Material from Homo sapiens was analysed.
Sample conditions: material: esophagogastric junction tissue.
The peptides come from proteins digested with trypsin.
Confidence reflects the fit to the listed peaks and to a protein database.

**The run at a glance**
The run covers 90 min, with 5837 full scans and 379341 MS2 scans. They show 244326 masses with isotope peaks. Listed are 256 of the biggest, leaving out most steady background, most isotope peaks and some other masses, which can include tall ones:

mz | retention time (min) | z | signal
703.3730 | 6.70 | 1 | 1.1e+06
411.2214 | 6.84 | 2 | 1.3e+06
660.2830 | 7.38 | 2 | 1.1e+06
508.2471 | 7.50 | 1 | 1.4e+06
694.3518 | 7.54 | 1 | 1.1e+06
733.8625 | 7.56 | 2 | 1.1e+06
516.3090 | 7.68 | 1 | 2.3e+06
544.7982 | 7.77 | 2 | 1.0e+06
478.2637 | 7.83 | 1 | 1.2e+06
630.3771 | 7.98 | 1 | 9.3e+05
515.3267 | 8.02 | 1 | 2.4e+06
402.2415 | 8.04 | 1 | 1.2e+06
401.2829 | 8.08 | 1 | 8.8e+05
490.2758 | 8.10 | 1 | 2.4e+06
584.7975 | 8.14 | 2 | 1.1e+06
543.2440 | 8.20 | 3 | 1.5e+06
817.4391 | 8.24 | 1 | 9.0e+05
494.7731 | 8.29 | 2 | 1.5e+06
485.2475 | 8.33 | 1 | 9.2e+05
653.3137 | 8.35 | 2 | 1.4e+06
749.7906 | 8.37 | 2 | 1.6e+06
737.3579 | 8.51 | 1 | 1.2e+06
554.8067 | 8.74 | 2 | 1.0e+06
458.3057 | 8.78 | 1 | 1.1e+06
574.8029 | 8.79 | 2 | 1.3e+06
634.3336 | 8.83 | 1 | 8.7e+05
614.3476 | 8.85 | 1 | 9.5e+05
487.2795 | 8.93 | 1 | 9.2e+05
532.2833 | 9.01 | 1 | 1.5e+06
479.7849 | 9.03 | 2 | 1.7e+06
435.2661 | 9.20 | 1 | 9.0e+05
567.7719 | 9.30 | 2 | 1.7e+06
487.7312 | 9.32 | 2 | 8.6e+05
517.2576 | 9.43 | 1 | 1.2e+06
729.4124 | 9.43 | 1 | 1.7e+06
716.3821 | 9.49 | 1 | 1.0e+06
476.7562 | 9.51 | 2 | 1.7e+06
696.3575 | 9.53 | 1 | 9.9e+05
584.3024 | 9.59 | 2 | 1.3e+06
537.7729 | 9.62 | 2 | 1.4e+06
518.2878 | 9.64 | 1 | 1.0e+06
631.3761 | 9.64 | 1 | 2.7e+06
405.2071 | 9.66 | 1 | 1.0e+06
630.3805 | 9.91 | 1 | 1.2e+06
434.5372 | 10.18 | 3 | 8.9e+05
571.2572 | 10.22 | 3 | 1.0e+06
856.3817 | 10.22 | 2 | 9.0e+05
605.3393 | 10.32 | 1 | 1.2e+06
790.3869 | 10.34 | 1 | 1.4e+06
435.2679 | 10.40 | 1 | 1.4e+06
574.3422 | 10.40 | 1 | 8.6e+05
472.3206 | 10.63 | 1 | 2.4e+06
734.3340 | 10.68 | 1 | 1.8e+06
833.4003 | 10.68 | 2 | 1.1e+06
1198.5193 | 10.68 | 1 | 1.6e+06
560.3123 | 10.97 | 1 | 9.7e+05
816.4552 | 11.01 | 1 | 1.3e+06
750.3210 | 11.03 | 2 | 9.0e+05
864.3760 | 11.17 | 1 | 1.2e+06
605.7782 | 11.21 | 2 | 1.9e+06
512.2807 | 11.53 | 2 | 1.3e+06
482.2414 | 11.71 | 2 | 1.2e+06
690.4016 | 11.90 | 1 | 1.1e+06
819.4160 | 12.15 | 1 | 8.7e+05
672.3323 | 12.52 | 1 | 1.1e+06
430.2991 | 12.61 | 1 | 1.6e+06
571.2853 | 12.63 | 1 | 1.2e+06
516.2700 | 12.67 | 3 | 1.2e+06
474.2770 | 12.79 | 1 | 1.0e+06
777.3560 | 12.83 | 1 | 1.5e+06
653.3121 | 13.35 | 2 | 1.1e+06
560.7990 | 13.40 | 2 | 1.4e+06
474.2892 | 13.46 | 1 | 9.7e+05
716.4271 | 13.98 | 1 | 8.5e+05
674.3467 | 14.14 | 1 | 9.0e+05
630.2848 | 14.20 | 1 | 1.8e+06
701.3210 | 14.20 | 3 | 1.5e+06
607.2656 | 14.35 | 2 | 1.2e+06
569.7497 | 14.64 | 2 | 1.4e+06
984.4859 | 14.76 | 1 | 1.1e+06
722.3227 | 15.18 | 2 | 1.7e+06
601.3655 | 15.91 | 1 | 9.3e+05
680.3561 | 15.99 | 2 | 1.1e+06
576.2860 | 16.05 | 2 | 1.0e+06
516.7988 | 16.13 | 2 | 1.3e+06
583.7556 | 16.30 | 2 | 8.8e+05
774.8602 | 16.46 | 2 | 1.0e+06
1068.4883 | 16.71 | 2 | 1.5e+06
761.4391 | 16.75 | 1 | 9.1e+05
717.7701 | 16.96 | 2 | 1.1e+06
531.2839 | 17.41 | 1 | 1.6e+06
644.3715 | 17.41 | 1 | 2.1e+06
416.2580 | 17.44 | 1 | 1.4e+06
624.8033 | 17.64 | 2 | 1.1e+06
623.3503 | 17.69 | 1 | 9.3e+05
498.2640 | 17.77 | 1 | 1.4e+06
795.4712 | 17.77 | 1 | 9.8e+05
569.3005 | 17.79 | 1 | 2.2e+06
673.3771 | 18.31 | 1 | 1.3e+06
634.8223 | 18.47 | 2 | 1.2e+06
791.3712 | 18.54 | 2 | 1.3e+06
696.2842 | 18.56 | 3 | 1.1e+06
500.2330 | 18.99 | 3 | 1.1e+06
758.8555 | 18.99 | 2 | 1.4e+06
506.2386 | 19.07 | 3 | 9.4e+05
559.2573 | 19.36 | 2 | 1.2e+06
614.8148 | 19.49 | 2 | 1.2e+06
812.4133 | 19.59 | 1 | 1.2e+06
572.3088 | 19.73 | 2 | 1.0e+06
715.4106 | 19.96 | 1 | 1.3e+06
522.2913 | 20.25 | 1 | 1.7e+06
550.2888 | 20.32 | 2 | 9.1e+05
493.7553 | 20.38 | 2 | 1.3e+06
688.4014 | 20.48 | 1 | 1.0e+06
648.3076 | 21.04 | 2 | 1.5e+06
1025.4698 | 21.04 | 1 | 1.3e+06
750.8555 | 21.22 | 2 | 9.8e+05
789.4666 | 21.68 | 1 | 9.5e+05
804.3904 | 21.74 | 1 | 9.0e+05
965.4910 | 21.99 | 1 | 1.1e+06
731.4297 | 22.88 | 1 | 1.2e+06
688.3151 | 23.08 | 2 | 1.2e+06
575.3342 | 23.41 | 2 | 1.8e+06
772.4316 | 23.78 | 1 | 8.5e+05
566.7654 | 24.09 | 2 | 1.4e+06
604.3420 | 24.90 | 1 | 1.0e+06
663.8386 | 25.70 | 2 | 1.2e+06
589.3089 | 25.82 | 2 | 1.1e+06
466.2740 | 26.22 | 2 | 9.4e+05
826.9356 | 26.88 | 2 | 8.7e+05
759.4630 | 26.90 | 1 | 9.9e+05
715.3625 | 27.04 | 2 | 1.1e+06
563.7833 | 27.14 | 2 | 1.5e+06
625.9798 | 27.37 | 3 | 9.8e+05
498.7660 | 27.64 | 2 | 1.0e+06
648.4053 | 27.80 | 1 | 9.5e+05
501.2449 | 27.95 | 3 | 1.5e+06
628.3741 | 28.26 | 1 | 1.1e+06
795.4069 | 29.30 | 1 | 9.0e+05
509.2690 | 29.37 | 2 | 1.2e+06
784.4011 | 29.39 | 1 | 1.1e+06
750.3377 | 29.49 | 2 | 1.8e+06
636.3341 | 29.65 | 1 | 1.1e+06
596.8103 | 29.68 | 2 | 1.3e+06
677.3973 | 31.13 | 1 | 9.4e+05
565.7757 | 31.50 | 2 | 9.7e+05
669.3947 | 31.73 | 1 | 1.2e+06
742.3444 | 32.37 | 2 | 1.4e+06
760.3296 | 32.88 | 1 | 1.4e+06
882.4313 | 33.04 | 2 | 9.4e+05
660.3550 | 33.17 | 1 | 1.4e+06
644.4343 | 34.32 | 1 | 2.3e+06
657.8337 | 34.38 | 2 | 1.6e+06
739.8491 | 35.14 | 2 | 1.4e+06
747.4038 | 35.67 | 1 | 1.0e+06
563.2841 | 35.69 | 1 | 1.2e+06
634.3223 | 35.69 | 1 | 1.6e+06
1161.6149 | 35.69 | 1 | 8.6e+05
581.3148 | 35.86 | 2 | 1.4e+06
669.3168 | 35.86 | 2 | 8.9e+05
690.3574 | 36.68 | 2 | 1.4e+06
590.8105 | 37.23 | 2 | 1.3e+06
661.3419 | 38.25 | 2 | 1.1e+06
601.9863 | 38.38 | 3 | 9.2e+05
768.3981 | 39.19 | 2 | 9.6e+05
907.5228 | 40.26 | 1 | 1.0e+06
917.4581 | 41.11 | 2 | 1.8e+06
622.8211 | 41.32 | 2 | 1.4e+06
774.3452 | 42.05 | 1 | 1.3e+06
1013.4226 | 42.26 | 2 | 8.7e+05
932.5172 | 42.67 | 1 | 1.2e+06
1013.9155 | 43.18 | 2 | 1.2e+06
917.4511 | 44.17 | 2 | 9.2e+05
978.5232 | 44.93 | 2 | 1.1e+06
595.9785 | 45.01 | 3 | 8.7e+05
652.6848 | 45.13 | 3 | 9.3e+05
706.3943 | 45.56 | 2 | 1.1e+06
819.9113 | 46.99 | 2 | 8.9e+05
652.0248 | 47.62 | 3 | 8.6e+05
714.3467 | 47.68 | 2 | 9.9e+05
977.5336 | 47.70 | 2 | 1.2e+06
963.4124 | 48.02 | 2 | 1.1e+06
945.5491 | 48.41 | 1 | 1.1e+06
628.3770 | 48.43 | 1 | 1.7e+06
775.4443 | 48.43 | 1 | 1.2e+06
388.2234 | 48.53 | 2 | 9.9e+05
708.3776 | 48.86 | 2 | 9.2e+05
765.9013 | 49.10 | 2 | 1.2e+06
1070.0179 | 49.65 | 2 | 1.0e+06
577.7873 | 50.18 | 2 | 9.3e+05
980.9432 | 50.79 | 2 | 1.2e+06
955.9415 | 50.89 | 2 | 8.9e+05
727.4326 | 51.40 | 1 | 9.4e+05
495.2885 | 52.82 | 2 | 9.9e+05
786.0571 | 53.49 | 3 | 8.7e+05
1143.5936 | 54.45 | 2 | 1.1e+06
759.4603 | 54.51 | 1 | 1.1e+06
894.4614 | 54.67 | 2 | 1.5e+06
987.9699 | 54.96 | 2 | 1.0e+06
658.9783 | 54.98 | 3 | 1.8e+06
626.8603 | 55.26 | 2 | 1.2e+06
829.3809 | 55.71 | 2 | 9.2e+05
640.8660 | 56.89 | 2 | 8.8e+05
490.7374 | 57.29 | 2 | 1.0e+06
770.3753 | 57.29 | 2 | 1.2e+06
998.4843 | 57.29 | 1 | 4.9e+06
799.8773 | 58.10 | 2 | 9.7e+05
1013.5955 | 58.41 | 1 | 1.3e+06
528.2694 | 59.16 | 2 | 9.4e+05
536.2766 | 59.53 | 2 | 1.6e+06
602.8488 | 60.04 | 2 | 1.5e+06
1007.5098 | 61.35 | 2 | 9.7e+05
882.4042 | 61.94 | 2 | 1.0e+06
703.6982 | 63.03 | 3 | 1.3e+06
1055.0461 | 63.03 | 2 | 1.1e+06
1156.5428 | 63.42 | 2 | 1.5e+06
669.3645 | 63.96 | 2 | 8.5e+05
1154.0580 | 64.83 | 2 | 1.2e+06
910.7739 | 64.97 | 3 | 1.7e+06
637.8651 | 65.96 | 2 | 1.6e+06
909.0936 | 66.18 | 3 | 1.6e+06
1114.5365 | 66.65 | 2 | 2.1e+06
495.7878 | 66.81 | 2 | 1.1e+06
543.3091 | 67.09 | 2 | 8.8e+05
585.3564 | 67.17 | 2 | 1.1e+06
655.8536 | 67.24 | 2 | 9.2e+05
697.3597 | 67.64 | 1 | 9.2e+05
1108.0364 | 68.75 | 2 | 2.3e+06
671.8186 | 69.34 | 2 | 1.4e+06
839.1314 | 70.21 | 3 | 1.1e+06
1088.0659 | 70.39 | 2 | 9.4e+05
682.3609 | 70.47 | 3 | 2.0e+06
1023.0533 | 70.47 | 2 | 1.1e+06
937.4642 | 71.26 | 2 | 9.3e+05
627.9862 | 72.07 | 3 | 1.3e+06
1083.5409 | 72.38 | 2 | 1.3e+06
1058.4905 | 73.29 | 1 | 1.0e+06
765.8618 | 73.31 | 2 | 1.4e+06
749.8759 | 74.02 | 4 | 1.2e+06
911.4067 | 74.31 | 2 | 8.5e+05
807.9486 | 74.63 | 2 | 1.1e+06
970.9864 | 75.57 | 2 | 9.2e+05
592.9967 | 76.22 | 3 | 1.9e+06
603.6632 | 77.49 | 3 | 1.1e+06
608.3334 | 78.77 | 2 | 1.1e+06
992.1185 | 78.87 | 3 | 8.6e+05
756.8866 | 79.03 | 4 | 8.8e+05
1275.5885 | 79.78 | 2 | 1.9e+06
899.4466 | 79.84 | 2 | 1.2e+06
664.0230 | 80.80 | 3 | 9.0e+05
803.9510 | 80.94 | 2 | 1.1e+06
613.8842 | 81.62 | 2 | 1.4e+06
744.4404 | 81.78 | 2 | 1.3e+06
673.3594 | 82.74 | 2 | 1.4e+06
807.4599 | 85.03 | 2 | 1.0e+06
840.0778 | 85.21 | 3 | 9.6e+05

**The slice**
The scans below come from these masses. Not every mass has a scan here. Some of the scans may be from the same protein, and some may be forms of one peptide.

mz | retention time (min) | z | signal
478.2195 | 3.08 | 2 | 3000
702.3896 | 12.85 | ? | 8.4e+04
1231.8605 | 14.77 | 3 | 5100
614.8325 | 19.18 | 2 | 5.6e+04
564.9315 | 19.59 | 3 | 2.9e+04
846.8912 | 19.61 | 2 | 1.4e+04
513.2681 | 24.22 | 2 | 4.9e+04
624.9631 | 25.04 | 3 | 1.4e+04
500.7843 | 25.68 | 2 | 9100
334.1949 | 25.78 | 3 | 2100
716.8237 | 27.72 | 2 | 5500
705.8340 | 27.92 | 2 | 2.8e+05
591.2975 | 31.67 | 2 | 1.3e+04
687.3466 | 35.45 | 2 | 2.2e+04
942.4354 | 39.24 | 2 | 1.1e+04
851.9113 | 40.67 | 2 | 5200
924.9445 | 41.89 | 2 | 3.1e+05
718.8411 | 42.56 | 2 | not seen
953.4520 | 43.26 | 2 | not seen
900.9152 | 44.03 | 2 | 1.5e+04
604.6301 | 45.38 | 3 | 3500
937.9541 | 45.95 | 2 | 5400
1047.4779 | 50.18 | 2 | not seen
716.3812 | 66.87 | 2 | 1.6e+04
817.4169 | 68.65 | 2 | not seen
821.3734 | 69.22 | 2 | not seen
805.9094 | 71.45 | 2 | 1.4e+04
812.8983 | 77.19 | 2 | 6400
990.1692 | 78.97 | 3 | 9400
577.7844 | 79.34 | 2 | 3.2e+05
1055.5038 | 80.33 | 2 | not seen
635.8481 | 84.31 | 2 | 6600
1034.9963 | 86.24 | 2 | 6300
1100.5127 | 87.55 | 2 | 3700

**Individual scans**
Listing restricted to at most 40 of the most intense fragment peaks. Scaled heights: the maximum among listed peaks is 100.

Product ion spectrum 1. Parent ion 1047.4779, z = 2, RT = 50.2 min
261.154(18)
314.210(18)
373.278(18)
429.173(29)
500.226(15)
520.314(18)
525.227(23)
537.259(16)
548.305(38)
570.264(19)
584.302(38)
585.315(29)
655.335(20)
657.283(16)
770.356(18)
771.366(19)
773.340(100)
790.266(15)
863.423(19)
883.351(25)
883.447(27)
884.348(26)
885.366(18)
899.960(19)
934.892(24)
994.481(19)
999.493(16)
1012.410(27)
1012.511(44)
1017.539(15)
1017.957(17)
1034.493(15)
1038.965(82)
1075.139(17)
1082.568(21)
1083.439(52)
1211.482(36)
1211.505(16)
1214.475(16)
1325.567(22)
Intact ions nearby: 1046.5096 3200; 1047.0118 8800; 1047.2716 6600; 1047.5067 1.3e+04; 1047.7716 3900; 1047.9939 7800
Proposed peptide: ILDGNAADLQAEC[Carbamidomethyl]DAFENK - 99%
Annotated peaks:
p-NH3++: 1038.97
y9: 1083.44
b6: 584.30
b9: 883.45
y8: 1012.41
y7 iso1: 884.35
y7: 883.35
b11: 1082.57
b7: 655.34
b10-NH3: 994.48
y2: 261.15
a3: 314.21
b8: 770.36
y10: 1211.51
y4: 537.26

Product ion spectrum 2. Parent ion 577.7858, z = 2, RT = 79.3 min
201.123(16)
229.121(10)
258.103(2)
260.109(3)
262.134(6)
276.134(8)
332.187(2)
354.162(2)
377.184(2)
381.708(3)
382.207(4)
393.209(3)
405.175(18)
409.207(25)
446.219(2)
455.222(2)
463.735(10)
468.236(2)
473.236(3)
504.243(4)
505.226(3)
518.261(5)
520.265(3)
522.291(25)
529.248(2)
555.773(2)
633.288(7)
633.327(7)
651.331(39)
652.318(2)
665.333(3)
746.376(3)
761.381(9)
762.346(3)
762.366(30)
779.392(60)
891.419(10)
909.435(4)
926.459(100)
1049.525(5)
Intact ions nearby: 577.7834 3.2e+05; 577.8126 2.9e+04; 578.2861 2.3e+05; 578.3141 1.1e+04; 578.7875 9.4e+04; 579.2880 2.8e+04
Proposed peptide: DIFQEIFDK - 99%
Annotated peaks:
y7: 926.46
y6: 779.39
y5: 651.33
y6-NH3: 762.37
y3: 409.21
y4: 522.29
int FQE: 405.18
a2: 201.12
b2: 229.12
y7++: 463.74
y6-H2O: 761.38
int FQ: 276.13
y5-H2O: 633.33
b5: 633.29
int IFQE: 518.26
y7-NH3: 909.44
b4: 504.24
b6: 746.38
int EIFD: 505.23
y7-NH3++: 455.22

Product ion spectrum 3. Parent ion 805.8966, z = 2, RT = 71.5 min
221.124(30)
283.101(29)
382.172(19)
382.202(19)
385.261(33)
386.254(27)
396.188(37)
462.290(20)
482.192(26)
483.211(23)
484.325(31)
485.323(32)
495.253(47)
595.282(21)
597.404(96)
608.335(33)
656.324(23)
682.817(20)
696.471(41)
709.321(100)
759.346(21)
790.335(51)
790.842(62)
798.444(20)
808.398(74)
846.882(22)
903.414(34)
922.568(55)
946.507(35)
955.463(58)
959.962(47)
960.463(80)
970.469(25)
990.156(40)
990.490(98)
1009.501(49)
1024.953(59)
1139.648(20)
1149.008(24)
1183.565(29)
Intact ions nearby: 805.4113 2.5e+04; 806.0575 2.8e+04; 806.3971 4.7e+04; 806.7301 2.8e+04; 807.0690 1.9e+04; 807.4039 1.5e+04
Proposed peptide: EAGGIDLFVGGIGPDGH - 85%
Annotated peaks:
y8: 709.32
y9: 808.40
y10: 955.46
y12: 1183.57
y5: 482.19
b7: 656.32
y6: 595.28

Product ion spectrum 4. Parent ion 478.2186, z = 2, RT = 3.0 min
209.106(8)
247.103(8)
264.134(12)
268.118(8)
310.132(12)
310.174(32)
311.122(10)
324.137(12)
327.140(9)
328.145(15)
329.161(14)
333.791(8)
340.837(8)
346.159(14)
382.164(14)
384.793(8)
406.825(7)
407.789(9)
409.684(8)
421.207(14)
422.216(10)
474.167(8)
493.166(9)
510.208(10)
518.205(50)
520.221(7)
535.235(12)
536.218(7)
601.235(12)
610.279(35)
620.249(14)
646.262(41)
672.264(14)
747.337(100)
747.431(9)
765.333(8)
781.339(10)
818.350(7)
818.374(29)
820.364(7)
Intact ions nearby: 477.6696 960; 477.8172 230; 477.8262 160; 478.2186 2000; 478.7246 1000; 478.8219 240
Proposed peptide: HAHGDQYK - 99%
Annotated peaks:
y6: 747.34
b5: 518.21
b6: 646.26
y5: 610.28
y2: 310.17
y7: 818.37
y3-NH3: 421.21
b3: 346.16

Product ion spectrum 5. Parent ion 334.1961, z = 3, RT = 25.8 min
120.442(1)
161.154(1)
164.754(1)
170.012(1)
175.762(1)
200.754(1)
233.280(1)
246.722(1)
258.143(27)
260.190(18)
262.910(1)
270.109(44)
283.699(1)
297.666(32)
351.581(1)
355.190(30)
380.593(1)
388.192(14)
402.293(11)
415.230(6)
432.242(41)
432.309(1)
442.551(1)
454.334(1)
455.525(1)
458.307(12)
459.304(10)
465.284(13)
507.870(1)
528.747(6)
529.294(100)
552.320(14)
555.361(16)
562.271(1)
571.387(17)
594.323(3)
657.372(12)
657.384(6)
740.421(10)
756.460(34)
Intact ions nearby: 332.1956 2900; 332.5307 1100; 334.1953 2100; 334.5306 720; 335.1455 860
Proposed peptide: FPVKPGDLK - 90%
Annotated peaks:
y5: 529.29
int PGD: 270.11
y4: 432.24
y7: 756.46
b5-NH3: 552.32
y6: 657.38
int PVKPGD: 594.32

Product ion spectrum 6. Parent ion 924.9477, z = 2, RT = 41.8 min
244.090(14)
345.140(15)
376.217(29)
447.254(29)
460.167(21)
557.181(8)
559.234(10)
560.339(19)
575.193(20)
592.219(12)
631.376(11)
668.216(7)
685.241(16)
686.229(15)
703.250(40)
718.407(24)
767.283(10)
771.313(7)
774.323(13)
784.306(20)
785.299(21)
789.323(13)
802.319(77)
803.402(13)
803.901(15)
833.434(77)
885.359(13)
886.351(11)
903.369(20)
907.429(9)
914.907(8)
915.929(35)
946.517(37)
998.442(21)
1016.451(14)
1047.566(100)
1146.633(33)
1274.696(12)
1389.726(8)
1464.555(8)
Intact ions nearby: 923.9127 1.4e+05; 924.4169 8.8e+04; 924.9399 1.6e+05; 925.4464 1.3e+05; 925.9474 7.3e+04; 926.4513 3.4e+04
Proposed peptide: DQTDDQVTIDSALATQK - 99%
Annotated peaks:
y10: 1047.57
b7: 802.32
y8: 833.43
b6: 703.25
y9: 946.52
p-H2O++: 915.93
y11: 1146.63
y3: 376.22
y4: 447.25
y7: 718.41
b7-NH3: 785.30
b9-H2O: 998.44
b4: 460.17
b7-H2O: 784.31
b8: 903.37
b5: 575.19
y5: 560.34
b6-H2O: 685.24
b6-NH3: 686.23
y15++ iso1: 803.90
b3: 345.14
b9: 1016.45
b2: 244.09
b8-H2O: 885.36
a7: 774.32
y15++: 803.40
y12: 1274.70
y6: 631.38
y13: 1389.73
b5-H2O: 557.18

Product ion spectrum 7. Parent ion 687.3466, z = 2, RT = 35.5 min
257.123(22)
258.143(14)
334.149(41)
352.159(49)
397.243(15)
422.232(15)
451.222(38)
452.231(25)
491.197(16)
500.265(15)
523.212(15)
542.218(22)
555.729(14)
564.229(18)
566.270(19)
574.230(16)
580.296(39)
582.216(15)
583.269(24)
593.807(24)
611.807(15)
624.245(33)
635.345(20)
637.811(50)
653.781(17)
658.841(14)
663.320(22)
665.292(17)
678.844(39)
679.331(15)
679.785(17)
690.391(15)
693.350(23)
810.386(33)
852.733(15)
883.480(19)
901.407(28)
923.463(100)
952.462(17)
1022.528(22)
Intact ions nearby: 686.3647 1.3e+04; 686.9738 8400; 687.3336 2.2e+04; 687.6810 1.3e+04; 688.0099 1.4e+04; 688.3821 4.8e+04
Proposed peptide: VDHVIEVC[Carbamidomethyl]FQK - 99%
Annotated peaks:
y7: 923.46
y10++: 637.81
b3: 352.16
b3-H2O: 334.15
p-NH3++: 678.84
y9++: 580.30
b4: 451.22
y6: 810.39
b6: 693.35
y8: 1022.53
b8: 952.46
y3: 422.23
y2-NH3: 258.14

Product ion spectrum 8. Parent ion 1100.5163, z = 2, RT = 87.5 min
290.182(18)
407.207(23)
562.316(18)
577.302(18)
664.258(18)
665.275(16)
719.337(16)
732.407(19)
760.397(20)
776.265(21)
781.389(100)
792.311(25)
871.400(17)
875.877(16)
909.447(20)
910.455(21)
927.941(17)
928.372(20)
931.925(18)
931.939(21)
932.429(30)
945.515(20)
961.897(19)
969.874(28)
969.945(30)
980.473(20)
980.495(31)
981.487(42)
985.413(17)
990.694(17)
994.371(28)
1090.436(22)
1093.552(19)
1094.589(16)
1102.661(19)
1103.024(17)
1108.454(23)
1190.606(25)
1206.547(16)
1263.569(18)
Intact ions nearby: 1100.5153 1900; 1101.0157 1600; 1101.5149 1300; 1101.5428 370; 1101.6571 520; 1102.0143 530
Proposed peptide: NYDGDVQSDILAQGFGSLGLM - 90%
Annotated peaks:
y8: 781.39
y10: 980.50
b9: 994.37
b7: 792.31
b10-NH3: 1090.44
y9 iso1: 910.46
y9: 909.45
y11: 1093.55
y6: 577.30
b6: 664.26

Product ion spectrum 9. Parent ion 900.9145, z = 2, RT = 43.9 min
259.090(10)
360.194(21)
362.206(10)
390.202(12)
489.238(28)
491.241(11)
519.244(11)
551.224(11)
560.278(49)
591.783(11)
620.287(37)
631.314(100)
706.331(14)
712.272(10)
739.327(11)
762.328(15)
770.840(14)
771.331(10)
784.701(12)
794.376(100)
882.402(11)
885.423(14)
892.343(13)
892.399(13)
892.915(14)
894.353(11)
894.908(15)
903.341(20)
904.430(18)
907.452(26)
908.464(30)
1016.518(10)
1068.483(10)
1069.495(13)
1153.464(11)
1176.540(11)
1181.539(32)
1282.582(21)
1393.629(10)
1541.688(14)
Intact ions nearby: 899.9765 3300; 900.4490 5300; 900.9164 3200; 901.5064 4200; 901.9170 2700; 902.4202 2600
Proposed peptide: FLEETNC[Carbamidomethyl]LYAAEGQR - 99%
Annotated peaks:
y7: 794.38
y6: 631.31
y5: 560.28
b5: 620.29
y10: 1181.54
y4: 489.24
y8: 907.45
y11: 1282.58
y3: 360.19
y13-NH3++: 762.33
y13++: 770.84
p-NH3++: 892.40
b3: 390.20
b4: 519.24
b9-NH3: 1153.46
int NC[Carbamidomethyl]LY: 551.22
b7: 894.35
int EE: 259.09
a3: 362.21
y12-H2O: 1393.63

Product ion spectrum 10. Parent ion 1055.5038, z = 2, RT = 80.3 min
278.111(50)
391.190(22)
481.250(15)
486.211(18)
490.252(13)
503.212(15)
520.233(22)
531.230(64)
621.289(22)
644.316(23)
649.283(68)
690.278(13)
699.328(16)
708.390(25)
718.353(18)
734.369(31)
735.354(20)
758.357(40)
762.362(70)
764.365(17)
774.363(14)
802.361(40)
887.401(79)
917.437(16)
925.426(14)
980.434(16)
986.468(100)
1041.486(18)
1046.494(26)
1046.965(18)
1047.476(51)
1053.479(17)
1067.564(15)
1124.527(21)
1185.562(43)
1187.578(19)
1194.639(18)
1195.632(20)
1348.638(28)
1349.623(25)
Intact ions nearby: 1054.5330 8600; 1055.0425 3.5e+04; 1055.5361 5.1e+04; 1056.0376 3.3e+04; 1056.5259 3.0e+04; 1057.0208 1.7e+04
Proposed peptide: YNLEELYQAVENLC[Carbamidomethyl]SHK - 99%
Annotated peaks:
y8: 986.47
y7: 887.40
b6: 762.36
b5: 649.28
y4: 531.23
b2: 278.11
y10: 1185.56
y6: 758.36
a6: 734.37
y11: 1348.64
p-H2O++: 1046.49
y5: 644.32
b4: 520.23
a5: 621.29
b9: 1124.53
p-NH3++: 1046.97
b8: 1053.48
b4-NH3: 503.21
b7: 925.43

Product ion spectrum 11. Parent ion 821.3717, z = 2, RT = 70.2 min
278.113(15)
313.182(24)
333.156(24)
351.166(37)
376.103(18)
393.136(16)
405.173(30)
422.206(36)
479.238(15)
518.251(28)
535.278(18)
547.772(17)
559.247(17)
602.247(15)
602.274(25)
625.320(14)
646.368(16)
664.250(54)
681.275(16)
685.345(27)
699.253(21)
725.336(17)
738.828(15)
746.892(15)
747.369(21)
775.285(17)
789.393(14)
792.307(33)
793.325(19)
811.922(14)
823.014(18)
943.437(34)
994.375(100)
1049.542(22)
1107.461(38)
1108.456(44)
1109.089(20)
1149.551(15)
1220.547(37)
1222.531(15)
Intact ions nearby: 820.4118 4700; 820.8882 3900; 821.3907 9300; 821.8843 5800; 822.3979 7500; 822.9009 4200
Compared with scan 8, this peptide measures about 558.29 Da lighter. Recurring here: that scan's b6, b7 and b9. Moved by the same mass: scan 8's y9 to 351.17 (y3 here), y10 to 422.21 (y4 here).
Proposed peptide: NYDGDVQSDILAQGF - 99%
Annotated peaks:
b9: 994.38
b6: 664.25
b10 iso1: 1108.46
b10: 1107.46
y3: 351.17
b11: 1220.55
y4: 422.21
b7: 792.31
y4-NH3: 405.17
y5-NH3: 518.25
y3-H2O: 333.16
y5: 535.28
b7-NH3: 775.29
b3: 393.14
b2: 278.11

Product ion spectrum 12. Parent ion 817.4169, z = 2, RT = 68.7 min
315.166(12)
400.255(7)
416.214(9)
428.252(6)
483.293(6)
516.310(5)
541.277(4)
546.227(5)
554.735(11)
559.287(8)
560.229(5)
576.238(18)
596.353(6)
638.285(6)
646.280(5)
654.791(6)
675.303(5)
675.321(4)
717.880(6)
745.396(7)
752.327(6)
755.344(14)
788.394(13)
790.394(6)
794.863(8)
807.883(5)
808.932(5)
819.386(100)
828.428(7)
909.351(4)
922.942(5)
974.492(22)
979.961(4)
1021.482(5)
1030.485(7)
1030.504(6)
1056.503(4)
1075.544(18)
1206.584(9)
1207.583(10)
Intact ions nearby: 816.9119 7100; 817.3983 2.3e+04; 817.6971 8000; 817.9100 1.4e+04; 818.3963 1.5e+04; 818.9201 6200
Proposed peptide: GSLGLMTSVLVC[Carbamidomethyl]PDGK - 99%
Annotated peaks:
y9: 974.49
y10: 1075.54
y5: 576.24
y7: 788.39
b4: 315.17
y11 iso1: 1207.58
y11: 1206.58
y4: 416.21
b6: 559.29
a5: 400.26
b9-H2O: 828.43
y14++: 745.40
b5: 428.25
y6: 675.32
b6-H2O: 541.28

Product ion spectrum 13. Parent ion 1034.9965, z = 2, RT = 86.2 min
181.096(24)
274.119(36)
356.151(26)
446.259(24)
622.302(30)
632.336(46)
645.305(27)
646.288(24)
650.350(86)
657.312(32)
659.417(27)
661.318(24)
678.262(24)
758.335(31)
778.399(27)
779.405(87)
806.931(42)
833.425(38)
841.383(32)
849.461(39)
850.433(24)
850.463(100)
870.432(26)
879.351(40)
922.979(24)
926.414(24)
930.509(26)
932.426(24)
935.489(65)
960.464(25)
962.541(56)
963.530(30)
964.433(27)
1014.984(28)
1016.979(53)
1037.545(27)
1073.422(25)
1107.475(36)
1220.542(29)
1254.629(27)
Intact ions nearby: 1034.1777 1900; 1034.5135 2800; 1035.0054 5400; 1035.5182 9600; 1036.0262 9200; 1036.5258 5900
Against scan 8, this peptide measures about 131.04 Da lighter. Shifted by that mass: scan 8's y6 to 446.26 (y5 here), y8 to 650.35 (y7 here), y9 to 778.40 (y8 here), y10 to 849.46 (y9 here).
Proposed peptide: NYDGDVQSDILAQGFGSLGL - 85%
Annotated peaks:
y7: 650.35
y10: 962.54
y7-H2O: 632.34
b8: 879.35
y9: 849.46
b10: 1107.48
b11: 1220.54
y8: 778.40
y5: 446.26

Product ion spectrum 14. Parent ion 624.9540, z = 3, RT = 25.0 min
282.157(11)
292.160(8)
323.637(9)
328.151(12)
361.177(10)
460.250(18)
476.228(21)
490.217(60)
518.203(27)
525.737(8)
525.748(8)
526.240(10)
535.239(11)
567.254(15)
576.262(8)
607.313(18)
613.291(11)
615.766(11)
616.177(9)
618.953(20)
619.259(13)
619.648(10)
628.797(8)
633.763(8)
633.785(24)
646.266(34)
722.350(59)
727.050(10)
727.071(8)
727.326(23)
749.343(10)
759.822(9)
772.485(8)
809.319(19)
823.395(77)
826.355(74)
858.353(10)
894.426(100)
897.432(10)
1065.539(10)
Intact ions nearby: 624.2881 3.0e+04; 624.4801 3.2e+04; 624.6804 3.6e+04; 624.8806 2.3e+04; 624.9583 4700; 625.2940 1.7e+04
Proposed peptide: HAHGDQYK[Acetyl]ATDFVADR - 90%
Annotated peaks:
y8: 894.43
y7: 823.40
b8++: 490.22
y6: 722.35
b6: 646.27
b5: 518.20
b11++: 633.79
y12-NH3++: 727.33
p-H2O+++: 618.95
b7: 809.32
y4: 460.25
y5: 607.31
b10-H2O++: 567.25
b3-H2O: 328.15
y3: 361.18
b9++ iso1: 526.24
b6++: 323.64
b10++: 576.26
b9++: 525.74

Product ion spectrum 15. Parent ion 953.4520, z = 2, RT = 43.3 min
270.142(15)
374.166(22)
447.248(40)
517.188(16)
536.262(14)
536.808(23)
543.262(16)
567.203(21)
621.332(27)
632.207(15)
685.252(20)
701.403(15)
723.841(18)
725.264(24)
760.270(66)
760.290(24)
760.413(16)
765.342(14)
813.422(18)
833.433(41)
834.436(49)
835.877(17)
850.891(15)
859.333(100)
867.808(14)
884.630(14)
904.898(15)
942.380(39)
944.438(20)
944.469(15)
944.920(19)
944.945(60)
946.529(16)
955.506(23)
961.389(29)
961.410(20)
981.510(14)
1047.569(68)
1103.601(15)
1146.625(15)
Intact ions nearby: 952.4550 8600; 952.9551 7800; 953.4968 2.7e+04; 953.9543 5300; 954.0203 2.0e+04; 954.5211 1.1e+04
Proposed peptide: [Carbamidomethyl]-DQTDDQVTIDSALATQK - 35%
Annotated peaks:
b7: 859.33
y10: 1047.57
b6: 760.27
p-NH3++: 944.95
y8: 833.43
y4: 447.25
b8-H2O: 942.38
a3: 374.17
p-H2O++: 944.44
y9: 946.53
b4: 517.19
y11: 1146.63
b5: 632.21

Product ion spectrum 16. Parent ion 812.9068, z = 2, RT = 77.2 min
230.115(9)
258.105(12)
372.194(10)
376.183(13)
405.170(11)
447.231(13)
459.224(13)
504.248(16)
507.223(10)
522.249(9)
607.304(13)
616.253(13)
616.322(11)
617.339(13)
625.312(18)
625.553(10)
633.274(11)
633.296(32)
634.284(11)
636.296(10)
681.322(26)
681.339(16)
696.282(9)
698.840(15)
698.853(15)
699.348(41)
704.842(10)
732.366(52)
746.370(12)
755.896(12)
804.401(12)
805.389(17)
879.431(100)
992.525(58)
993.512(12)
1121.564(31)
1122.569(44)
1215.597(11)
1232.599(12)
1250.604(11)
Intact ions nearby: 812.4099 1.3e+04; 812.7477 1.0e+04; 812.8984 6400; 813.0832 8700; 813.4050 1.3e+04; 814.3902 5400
Against scan 2, this peptide measures about 470.24 Da heavier. Recurring here: that scan's b4, b5 and b6. Shifted by that mass, divided by the ion's charge: that scan's y3 to 879.43 (y6 here), y4 to 992.53 (y7 here), y5 to 1121.56 (y8 here), y7++ to 698.85 (y10++ here).
Proposed peptide: DIFQEIFDK[Acetyl]HYK - 90%
Annotated peaks:
y6: 879.43
y7: 992.53
y5: 732.37
b5: 633.30
y8: 1121.56
y9++: 625.31
b4: 504.25
y10++: 698.85
y4: 617.34
b3: 376.18
b5-NH3: 616.25
y3: 447.23
y9-NH3: 1232.60
b6: 746.37
p-NH3++: 804.40

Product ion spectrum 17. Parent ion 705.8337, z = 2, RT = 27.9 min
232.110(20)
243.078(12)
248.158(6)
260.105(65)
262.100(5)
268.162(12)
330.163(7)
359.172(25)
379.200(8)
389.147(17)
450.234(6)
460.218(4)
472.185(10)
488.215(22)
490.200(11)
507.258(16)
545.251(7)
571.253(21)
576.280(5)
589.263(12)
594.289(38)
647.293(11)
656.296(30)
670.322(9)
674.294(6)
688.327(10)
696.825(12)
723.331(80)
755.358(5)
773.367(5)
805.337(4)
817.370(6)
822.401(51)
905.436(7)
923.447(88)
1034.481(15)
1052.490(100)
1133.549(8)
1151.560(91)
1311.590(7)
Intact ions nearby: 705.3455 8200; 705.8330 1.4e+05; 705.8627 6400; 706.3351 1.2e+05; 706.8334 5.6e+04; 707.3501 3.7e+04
Proposed peptide: VC[Carbamidomethyl]VETVESGAMTK - 99%
Annotated peaks:
y10: 1052.49
y11: 1151.56
y9: 923.45
y7: 723.33
b2: 260.11
y8: 822.40
y6: 594.29
y12++: 656.30
b3: 359.17
b4: 488.22
b5-H2O: 571.25
a2: 232.11
int C[Carbamidomethyl]VE: 389.15
y5: 507.26
y10-H2O: 1034.48
b5: 589.26
p-H2O++: 696.83
y12-H2O++: 647.29
b6: 688.33
b6-H2O: 670.32
y11-H2O: 1133.55
y3: 379.20
y12: 1311.59
y9-H2O: 905.44
int VET: 330.16
y4: 450.23
b7: 817.37
y2: 248.16
y11++: 576.28
a4: 460.22

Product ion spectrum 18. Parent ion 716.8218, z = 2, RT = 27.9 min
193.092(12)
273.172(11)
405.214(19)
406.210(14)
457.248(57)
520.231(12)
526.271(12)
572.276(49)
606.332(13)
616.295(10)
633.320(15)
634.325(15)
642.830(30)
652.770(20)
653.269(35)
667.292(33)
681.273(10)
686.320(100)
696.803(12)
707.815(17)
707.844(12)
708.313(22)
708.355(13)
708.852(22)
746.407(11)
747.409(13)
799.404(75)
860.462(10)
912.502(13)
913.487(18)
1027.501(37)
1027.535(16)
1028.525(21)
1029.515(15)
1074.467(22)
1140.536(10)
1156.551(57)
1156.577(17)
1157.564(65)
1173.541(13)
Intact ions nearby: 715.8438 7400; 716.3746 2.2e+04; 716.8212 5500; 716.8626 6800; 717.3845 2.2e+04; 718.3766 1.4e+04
Proposed peptide: VC[Carbamidomethyl]VETVESGAMTK + a sodium ion in place of a proton (+21.982 Da) (site open) - 40%
Annotated peaks:
y12++: 667.29
p-NH3++: 708.31
y10: 1074.47
p-H2O++: 707.82
y11: 1173.54

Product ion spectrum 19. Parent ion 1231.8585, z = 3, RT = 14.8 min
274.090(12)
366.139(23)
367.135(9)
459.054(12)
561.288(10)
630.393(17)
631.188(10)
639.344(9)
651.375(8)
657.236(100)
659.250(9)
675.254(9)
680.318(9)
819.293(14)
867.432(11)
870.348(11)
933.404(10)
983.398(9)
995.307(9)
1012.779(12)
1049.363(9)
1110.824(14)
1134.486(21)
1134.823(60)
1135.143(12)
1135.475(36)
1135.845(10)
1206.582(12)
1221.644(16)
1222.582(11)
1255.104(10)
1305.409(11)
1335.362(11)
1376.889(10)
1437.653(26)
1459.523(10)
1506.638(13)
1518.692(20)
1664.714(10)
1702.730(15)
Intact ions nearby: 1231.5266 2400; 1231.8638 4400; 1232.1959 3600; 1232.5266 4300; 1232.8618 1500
Proposed peptide: none found

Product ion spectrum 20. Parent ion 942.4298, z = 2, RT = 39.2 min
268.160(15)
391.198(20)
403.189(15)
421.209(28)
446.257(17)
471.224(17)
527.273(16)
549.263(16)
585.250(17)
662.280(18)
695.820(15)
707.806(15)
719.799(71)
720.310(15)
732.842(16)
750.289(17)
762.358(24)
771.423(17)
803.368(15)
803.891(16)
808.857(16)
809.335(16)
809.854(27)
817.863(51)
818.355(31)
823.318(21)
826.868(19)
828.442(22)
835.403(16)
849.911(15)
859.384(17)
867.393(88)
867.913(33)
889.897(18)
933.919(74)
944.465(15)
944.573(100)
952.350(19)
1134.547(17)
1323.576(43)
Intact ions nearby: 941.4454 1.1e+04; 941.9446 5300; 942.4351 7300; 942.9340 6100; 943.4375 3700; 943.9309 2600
Proposed peptide: QHMQNQSDSGPIDLTVN - 75%
Annotated peaks:
b16-H2O++: 867.39
p-NH3++: 933.92
b13++: 719.80
b15-H2O++: 817.86
b12: 1323.58
b15-NH3++: 818.36
y8: 828.44
b15++: 826.87
b8-NH3: 952.35
b12++: 662.28
b6-NH3: 750.29
y4: 446.26
y7: 771.42

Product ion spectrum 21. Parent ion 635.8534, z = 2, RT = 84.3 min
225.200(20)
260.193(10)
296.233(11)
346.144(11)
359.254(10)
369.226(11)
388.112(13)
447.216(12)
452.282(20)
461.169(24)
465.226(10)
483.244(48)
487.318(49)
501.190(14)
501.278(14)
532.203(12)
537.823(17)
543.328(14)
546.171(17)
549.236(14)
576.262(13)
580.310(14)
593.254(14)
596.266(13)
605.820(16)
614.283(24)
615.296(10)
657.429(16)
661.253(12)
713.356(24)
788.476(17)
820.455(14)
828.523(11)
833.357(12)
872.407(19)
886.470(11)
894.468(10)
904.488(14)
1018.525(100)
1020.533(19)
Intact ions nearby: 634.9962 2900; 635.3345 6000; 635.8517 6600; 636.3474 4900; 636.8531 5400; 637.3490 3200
Proposed peptide: [Delta:H(2)C(2)]-LIDDMVAQVLK - 90%
Annotated peaks:
y9: 1018.53
y4: 487.32
b4: 483.24
b6: 713.36
int DDMV: 461.17
b5: 614.28
a2: 225.20
y7: 788.48
y6: 657.43
b5-H2O: 596.27
int DMV: 346.14
y8-NH3: 886.47
b4-H2O: 465.23
y2: 260.19

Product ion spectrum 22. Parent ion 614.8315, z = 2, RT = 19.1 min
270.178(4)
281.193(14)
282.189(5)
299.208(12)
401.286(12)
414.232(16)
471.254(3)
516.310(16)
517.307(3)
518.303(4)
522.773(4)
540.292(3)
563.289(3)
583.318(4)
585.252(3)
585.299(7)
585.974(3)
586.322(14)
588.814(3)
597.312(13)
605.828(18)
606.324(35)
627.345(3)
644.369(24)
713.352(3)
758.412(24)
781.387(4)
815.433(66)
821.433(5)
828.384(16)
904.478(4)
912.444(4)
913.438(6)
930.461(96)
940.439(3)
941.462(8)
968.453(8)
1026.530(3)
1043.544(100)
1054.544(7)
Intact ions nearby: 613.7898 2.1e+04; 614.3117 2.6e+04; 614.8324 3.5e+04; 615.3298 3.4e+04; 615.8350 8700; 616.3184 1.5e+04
Proposed peptide: GKLDGNQDLIR - 99%
Annotated peaks:
y9: 1043.54
y8: 930.46
y7: 815.43
p-NH3++: 606.32
y5: 644.37
y6: 758.41
p-H2O++: 605.83
y4: 516.31
b8: 828.38
b4: 414.23
b3-H2O: 281.19
y10++: 586.32
b3: 299.21
y3: 401.29
b9: 941.46
b10: 1054.54
b6: 585.30
y8-NH3: 913.44
y8-H2O: 912.44
y5-NH3: 627.35
b5: 471.25
b7: 713.35

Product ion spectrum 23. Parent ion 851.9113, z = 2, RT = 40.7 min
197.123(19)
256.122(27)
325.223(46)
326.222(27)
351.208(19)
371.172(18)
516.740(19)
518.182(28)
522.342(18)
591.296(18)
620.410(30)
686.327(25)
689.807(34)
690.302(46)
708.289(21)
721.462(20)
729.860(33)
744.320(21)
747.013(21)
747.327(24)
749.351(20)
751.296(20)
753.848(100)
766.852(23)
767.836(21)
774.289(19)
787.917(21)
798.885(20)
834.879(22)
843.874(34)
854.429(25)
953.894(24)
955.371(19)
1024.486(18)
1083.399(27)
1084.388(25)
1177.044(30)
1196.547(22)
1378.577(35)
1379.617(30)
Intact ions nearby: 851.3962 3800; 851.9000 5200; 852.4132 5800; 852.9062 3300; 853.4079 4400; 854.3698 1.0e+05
Proposed peptide: [Delta:H(2)C(2)]-VAKPVVEMDGDEMTR - 30%
Annotated peaks:
y13++: 753.85
y12++ iso1: 690.30
b3: 325.22
y12: 1378.58
y12++: 689.81
b6: 620.41
y9: 1083.40
y6: 708.29

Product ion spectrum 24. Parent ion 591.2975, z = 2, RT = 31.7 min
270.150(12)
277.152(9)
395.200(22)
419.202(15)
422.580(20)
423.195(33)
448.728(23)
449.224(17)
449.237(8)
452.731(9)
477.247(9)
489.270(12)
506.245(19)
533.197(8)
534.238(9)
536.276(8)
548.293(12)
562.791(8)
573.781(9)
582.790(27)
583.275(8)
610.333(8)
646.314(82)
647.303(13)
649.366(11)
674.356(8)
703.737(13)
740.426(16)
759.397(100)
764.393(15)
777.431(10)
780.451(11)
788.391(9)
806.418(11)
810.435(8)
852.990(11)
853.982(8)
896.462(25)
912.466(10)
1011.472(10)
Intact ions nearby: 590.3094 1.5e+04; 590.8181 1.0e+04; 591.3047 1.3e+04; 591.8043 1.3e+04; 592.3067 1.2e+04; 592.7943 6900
Proposed peptide: GLDHLLDENR - 99%
Annotated peaks:
y6: 759.40
y5: 646.31
b4: 423.20
p-NH3++: 582.79
y7: 896.46
y7++: 448.73
a4: 395.20
y8++: 506.25
b7: 764.39
b6: 649.37
y8: 1011.47
b5: 536.28
y9++: 562.79

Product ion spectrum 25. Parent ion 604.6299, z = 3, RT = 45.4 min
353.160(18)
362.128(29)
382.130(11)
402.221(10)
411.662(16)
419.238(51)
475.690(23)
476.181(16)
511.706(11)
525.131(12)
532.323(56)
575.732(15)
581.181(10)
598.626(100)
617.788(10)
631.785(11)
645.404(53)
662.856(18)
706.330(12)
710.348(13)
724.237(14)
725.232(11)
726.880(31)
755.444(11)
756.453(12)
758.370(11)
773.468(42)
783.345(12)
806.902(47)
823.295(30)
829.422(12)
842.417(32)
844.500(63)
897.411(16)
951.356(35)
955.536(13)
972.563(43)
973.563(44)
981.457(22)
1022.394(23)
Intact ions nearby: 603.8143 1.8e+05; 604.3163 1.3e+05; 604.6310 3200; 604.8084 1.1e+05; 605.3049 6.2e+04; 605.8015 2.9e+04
Proposed peptide: QAC[Carbamidomethyl]EDHVQAQILPFR - 99%
Annotated peaks:
p-H2O+++: 598.63
y7: 844.50
y4: 532.32
y5: 645.40
y3: 419.24
y13++: 806.90
y8 iso1: 973.56
y8: 972.56
y6: 773.47
b8-NH3: 951.36
y14++: 842.42
y12++: 726.88
b7-NH3: 823.30
b6-H2O++: 362.13
b8-H2O++: 475.69
b9-NH3: 1022.39
b8-NH3++: 476.18
b7-H2O++: 411.66
b10-NH3++: 575.73
b6-NH3: 724.24
y8-NH3: 955.54
y6-NH3: 756.45
b9-NH3++: 511.71
b11-H2O++: 631.79

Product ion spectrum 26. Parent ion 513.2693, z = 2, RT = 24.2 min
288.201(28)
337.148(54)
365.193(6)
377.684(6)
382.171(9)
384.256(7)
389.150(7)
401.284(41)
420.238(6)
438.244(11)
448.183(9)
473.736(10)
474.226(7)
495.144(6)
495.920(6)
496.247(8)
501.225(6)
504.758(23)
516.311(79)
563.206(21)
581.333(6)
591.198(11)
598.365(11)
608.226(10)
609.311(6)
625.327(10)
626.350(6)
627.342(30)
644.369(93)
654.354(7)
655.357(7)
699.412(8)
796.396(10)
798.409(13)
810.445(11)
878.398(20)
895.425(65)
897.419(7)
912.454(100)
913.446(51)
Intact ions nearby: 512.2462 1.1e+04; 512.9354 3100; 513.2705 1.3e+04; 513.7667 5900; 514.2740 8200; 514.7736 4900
Relative to scan 22, this peptide measures about 203.12 Da lighter. Shared peaks include scan 22's y3, y4 and y5. Shifted by that mass: scan 22's b6 to 382.17 (b4 here).
Proposed peptide: LD[Dehydrated]GNQDLIR - 90%
Annotated peaks:
y8: 912.45
y5: 644.37
y4: 516.31
y8-NH3: 895.43
y3: 401.28
y5-NH3: 627.34
y2: 288.20
p-NH3++: 504.76
y7-NH3: 798.41
b6-NH3: 608.23
b4: 382.17
y3-NH3: 384.26
y5-H2O: 626.35

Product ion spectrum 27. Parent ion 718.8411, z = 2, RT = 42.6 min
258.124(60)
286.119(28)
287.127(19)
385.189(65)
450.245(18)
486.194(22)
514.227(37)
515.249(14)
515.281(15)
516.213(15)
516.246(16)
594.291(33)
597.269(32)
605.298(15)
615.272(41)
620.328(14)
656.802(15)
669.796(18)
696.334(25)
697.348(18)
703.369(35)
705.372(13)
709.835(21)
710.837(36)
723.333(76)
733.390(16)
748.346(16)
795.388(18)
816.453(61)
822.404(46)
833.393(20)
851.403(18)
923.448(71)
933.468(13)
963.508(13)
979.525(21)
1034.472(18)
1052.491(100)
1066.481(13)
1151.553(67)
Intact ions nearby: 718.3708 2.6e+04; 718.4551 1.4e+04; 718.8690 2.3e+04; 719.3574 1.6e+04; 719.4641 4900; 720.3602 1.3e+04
Relative to scan 17, the neutral mass is about 26.01 Da heavier. The peaks in common include that scan's y4, y6, y7, y8, y9, y10 and y11. Shifted by that mass: that scan's b2 to 286.12, b3 to 385.19, b4 to 514.23, b5 to 615.27.
Proposed peptide: [Delta:H(2)C(2)]-VC[Carbamidomethyl]VETVESGAMTK - 90%
Annotated peaks:
y10: 1052.49
y7: 723.33
y9: 923.45
y11: 1151.55
b3: 385.19
a2: 258.12
y8: 822.40
b5: 615.27
b4: 514.23
y6: 594.29
b5-H2O: 597.27
b2: 286.12
b6-H2O: 696.33
p-H2O++: 709.84
y4: 450.25
y10-H2O: 1034.47

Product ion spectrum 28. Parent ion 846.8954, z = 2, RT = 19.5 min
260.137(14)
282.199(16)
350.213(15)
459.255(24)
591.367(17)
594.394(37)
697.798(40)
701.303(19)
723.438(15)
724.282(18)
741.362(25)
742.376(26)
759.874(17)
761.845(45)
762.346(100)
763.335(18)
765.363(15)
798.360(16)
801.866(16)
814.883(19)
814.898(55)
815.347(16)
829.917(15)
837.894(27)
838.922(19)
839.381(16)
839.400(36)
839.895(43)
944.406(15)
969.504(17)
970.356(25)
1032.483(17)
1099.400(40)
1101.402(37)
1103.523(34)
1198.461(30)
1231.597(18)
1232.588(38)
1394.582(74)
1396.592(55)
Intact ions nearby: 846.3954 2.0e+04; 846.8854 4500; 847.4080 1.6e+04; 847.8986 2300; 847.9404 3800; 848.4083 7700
Proposed peptide: VAKPVVEMDGDEM[Oxidation]TR - 90%
Annotated peaks:
y12: 1394.58
p-CH4SO++: 814.90
y13++: 761.85
y12++: 697.80
y9: 1099.40
b6: 594.39
y10: 1198.46
p-H2O++: 837.89
y8: 970.36
y6: 724.28
b9: 969.50
b7: 723.44

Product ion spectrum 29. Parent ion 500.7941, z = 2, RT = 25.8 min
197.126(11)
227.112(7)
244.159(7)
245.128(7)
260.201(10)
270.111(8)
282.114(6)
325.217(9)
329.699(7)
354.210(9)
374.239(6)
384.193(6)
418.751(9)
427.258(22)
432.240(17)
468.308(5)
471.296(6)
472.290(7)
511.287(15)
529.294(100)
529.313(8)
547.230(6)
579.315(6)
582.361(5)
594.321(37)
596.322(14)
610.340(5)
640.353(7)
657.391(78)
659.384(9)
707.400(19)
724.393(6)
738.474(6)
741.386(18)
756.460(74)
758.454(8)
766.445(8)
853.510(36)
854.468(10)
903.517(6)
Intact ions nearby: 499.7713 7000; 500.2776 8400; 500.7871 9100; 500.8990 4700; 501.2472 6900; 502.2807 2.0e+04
Same neutral mass as scan 5, at another charge and at about the same time. The peaks in common include scan 5's y4, y5, y6 and y7.
Proposed peptide: FPVKPGDLK - 99%
Annotated peaks:
y5: 529.29
y6: 657.39
y7: 756.46
int PVKPGD: 594.32
y8: 853.51
y8++: 427.26
b7: 741.39
y4: 432.24
y5-H2O: 511.29
int PV: 197.13
y2: 260.20
b8: 854.47
y8-NH3++: 418.75
b4: 472.29
b2: 245.13

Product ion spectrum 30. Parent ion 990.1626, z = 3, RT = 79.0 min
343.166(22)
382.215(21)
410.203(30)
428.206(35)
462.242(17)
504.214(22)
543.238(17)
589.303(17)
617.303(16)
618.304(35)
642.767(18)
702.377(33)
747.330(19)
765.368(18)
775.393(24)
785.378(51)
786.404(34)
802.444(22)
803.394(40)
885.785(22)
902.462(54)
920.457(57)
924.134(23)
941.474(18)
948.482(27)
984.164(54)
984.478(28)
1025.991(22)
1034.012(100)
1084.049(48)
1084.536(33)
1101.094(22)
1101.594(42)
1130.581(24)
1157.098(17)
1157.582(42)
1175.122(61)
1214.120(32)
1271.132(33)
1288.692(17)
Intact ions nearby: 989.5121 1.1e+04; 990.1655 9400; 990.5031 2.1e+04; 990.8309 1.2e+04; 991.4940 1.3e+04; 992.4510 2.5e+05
Proposed peptide: EAGGIDLFVGGIGPDGHIAFNEPGSSLVSR - 60%
Annotated peaks:
y21++: 1034.01
y18++: 920.46
p-H2O+++: 984.16
b9: 902.46
b8-H2O: 785.38
b8: 803.39
b5: 428.21
y25++: 1271.13
b5-H2O: 410.20
p-NH3+++: 984.48
y8: 802.44
b10-H2O: 941.47
y23++: 1157.10
b6: 543.24

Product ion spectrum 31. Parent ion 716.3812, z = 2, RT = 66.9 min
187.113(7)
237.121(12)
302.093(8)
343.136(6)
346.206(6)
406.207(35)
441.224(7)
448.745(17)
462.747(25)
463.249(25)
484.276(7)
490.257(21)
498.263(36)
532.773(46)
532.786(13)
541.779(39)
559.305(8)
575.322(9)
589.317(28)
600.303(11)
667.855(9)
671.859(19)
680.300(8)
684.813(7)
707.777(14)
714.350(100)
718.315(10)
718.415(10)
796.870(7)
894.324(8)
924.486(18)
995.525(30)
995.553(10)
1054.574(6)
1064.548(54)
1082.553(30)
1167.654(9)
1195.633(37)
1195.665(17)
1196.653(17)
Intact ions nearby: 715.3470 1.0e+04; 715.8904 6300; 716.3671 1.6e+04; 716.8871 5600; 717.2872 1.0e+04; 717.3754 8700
Proposed peptide: GRPTSTNPIASIFA - 99%
Annotated peaks:
b7: 714.35
b11-H2O: 1064.55
b11-H2O++: 532.77
b11++: 541.78
b12: 1195.63
b10++: 498.26
b8++: 406.21
b10: 995.53
b11: 1082.55
b12-H2O++: 589.32
b9++ iso1: 463.25
b9++: 462.75
y5-H2O: 490.26
b13++: 671.86
b9: 924.49
y2: 237.12
b6: 600.30
y7: 718.42

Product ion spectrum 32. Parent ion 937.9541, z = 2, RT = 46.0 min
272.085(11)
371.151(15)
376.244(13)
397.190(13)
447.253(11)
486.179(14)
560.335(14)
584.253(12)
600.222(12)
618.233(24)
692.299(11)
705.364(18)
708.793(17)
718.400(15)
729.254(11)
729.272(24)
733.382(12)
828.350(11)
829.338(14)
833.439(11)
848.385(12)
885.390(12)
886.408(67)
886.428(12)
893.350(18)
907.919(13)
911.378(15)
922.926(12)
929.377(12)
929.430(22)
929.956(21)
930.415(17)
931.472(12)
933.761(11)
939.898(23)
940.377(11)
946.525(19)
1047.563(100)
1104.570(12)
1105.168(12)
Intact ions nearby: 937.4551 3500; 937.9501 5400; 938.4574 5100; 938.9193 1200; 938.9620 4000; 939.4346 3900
Relative to scan 6, this peptide measures about 26.01 Da heavier. Shared peaks include that scan's y4, y5, y7, y8, y9 and y10. Shifted by that mass: that scan's b3 to 371.15, b4 to 486.18, b6 to 729.27, b7 to 828.35, b8 to 929.38.
Proposed peptide: [Delta:H(2)C(2)]-DQTDDQVTIDSALATQK - 85%
Annotated peaks:
y10: 1047.56
b6: 729.27
p-NH3++: 929.43
y9: 946.53
b3: 371.15
b8-H2O: 911.38
y7: 718.40
y5: 560.34
b4: 486.18
b8: 929.38
y4: 447.25
b7: 828.35
y8: 833.44

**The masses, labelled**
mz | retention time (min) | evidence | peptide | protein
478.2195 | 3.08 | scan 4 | HAHGDQYK | IDH2
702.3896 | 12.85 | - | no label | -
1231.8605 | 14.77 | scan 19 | no label | -
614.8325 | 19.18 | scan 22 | GKLDGNQDLIR | IDH2
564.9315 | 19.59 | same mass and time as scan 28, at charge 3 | VAKPVVEMDGDEM[Oxidation]TR | IDH2
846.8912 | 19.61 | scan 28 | VAKPVVEMDGDEM[Oxidation]TR | IDH2
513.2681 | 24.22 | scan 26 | LD[Dehydrated]GNQDLIR | IDH2
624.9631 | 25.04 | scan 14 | HAHGDQYK[Acetyl]ATDFVADR | IDH2
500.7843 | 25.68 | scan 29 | FPVKPGDLK | CUL4A
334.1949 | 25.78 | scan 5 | FPVKPGDLK | CUL4A
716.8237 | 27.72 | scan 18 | VC[Carbamidomethyl]VETVESGAMTK with a sodium ion in place of a proton (+21.982 Da); the site is not settled (only a guess) | IDH2, if the peptide is right
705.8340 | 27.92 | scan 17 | VC[Carbamidomethyl]VETVESGAMTK | IDH2
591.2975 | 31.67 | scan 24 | GLDHLLDENR | CUL4A
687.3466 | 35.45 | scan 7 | VDHVIEVC[Carbamidomethyl]FQK | CUL4A
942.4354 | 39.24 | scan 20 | QHMQNQSDSGPIDLTVN (uncertain) | CUL4A, if the peptide is right
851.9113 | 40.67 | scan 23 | [Delta:H(2)C(2)]-VAKPVVEMDGDEMTR (only a guess) | IDH2, if the peptide is right
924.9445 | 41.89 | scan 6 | DQTDDQVTIDSALATQK | IDH2
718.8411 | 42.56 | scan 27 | [Delta:H(2)C(2)]-VC[Carbamidomethyl]VETVESGAMTK | IDH2
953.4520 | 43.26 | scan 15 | [Carbamidomethyl]-DQTDDQVTIDSALATQK (only a guess) | IDH2, if the peptide is right
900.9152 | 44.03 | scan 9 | FLEETNC[Carbamidomethyl]LYAAEGQR | CUL4A
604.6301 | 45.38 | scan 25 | QAC[Carbamidomethyl]EDHVQAQILPFR | CUL4A
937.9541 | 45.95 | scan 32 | [Delta:H(2)C(2)]-DQTDDQVTIDSALATQK | IDH2
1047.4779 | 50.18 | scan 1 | ILDGNAADLQAEC[Carbamidomethyl]DAFENK | GNPDA2
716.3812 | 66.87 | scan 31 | GRPTSTNPIASIFA | IDH2
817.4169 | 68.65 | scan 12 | GSLGLMTSVLVC[Carbamidomethyl]PDGK | IDH2
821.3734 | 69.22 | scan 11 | NYDGDVQSDILAQGF | IDH2
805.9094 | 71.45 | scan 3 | EAGGIDLFVGGIGPDGH | GNPDA2
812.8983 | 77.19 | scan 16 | DIFQEIFDK[Acetyl]HYK | IDH2
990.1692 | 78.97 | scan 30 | EAGGIDLFVGGIGPDGHIAFNEPGSSLVSR (uncertain) | GNPDA2, if the peptide is right
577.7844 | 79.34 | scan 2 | DIFQEIFDK | IDH2
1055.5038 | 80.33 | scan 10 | YNLEELYQAVENLC[Carbamidomethyl]SHK | CUL4A
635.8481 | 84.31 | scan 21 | [Delta:H(2)C(2)]-LIDDMVAQVLK | IDH2
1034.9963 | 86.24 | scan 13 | NYDGDVQSDILAQGFGSLGL | IDH2
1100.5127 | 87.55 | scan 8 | NYDGDVQSDILAQGFGSLGLM | IDH2

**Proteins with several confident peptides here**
- Scans 1 and 3: 2 peptides of Glucosamine-6-phosphate deaminase 2 (GNPDA2, Q8TDQ7). These scans cover residues 106-124 and 127-143 of its 276 residues. Scan 30 may belong here too.
- Scans 2, 4, 6, 8, 11, 12, 13, 14, 16, 17, 21, 22, 26, 27, 28, 31 and 32: 15 peptides of Isocitrate dehydrogenase [NADP], mitochondrial (IDH2, P48735). These scans cover residues 46-60, 90-106, 173-188, 264-275, 289-299, 310-340, 361-374, 383-393 and 401-413 of its 452 residues. Scans 15, 18 and 23 may belong here too.
- Scans 5, 7, 9, 10, 24, 25 and 29: 6 peptides of Cullin-4A (CUL4A, Q13619). These scans cover residues 81-97, 108-122, 235-249, 306-315, 372-382 and 725-733 of its 759 residues. Scan 20 may belong here too.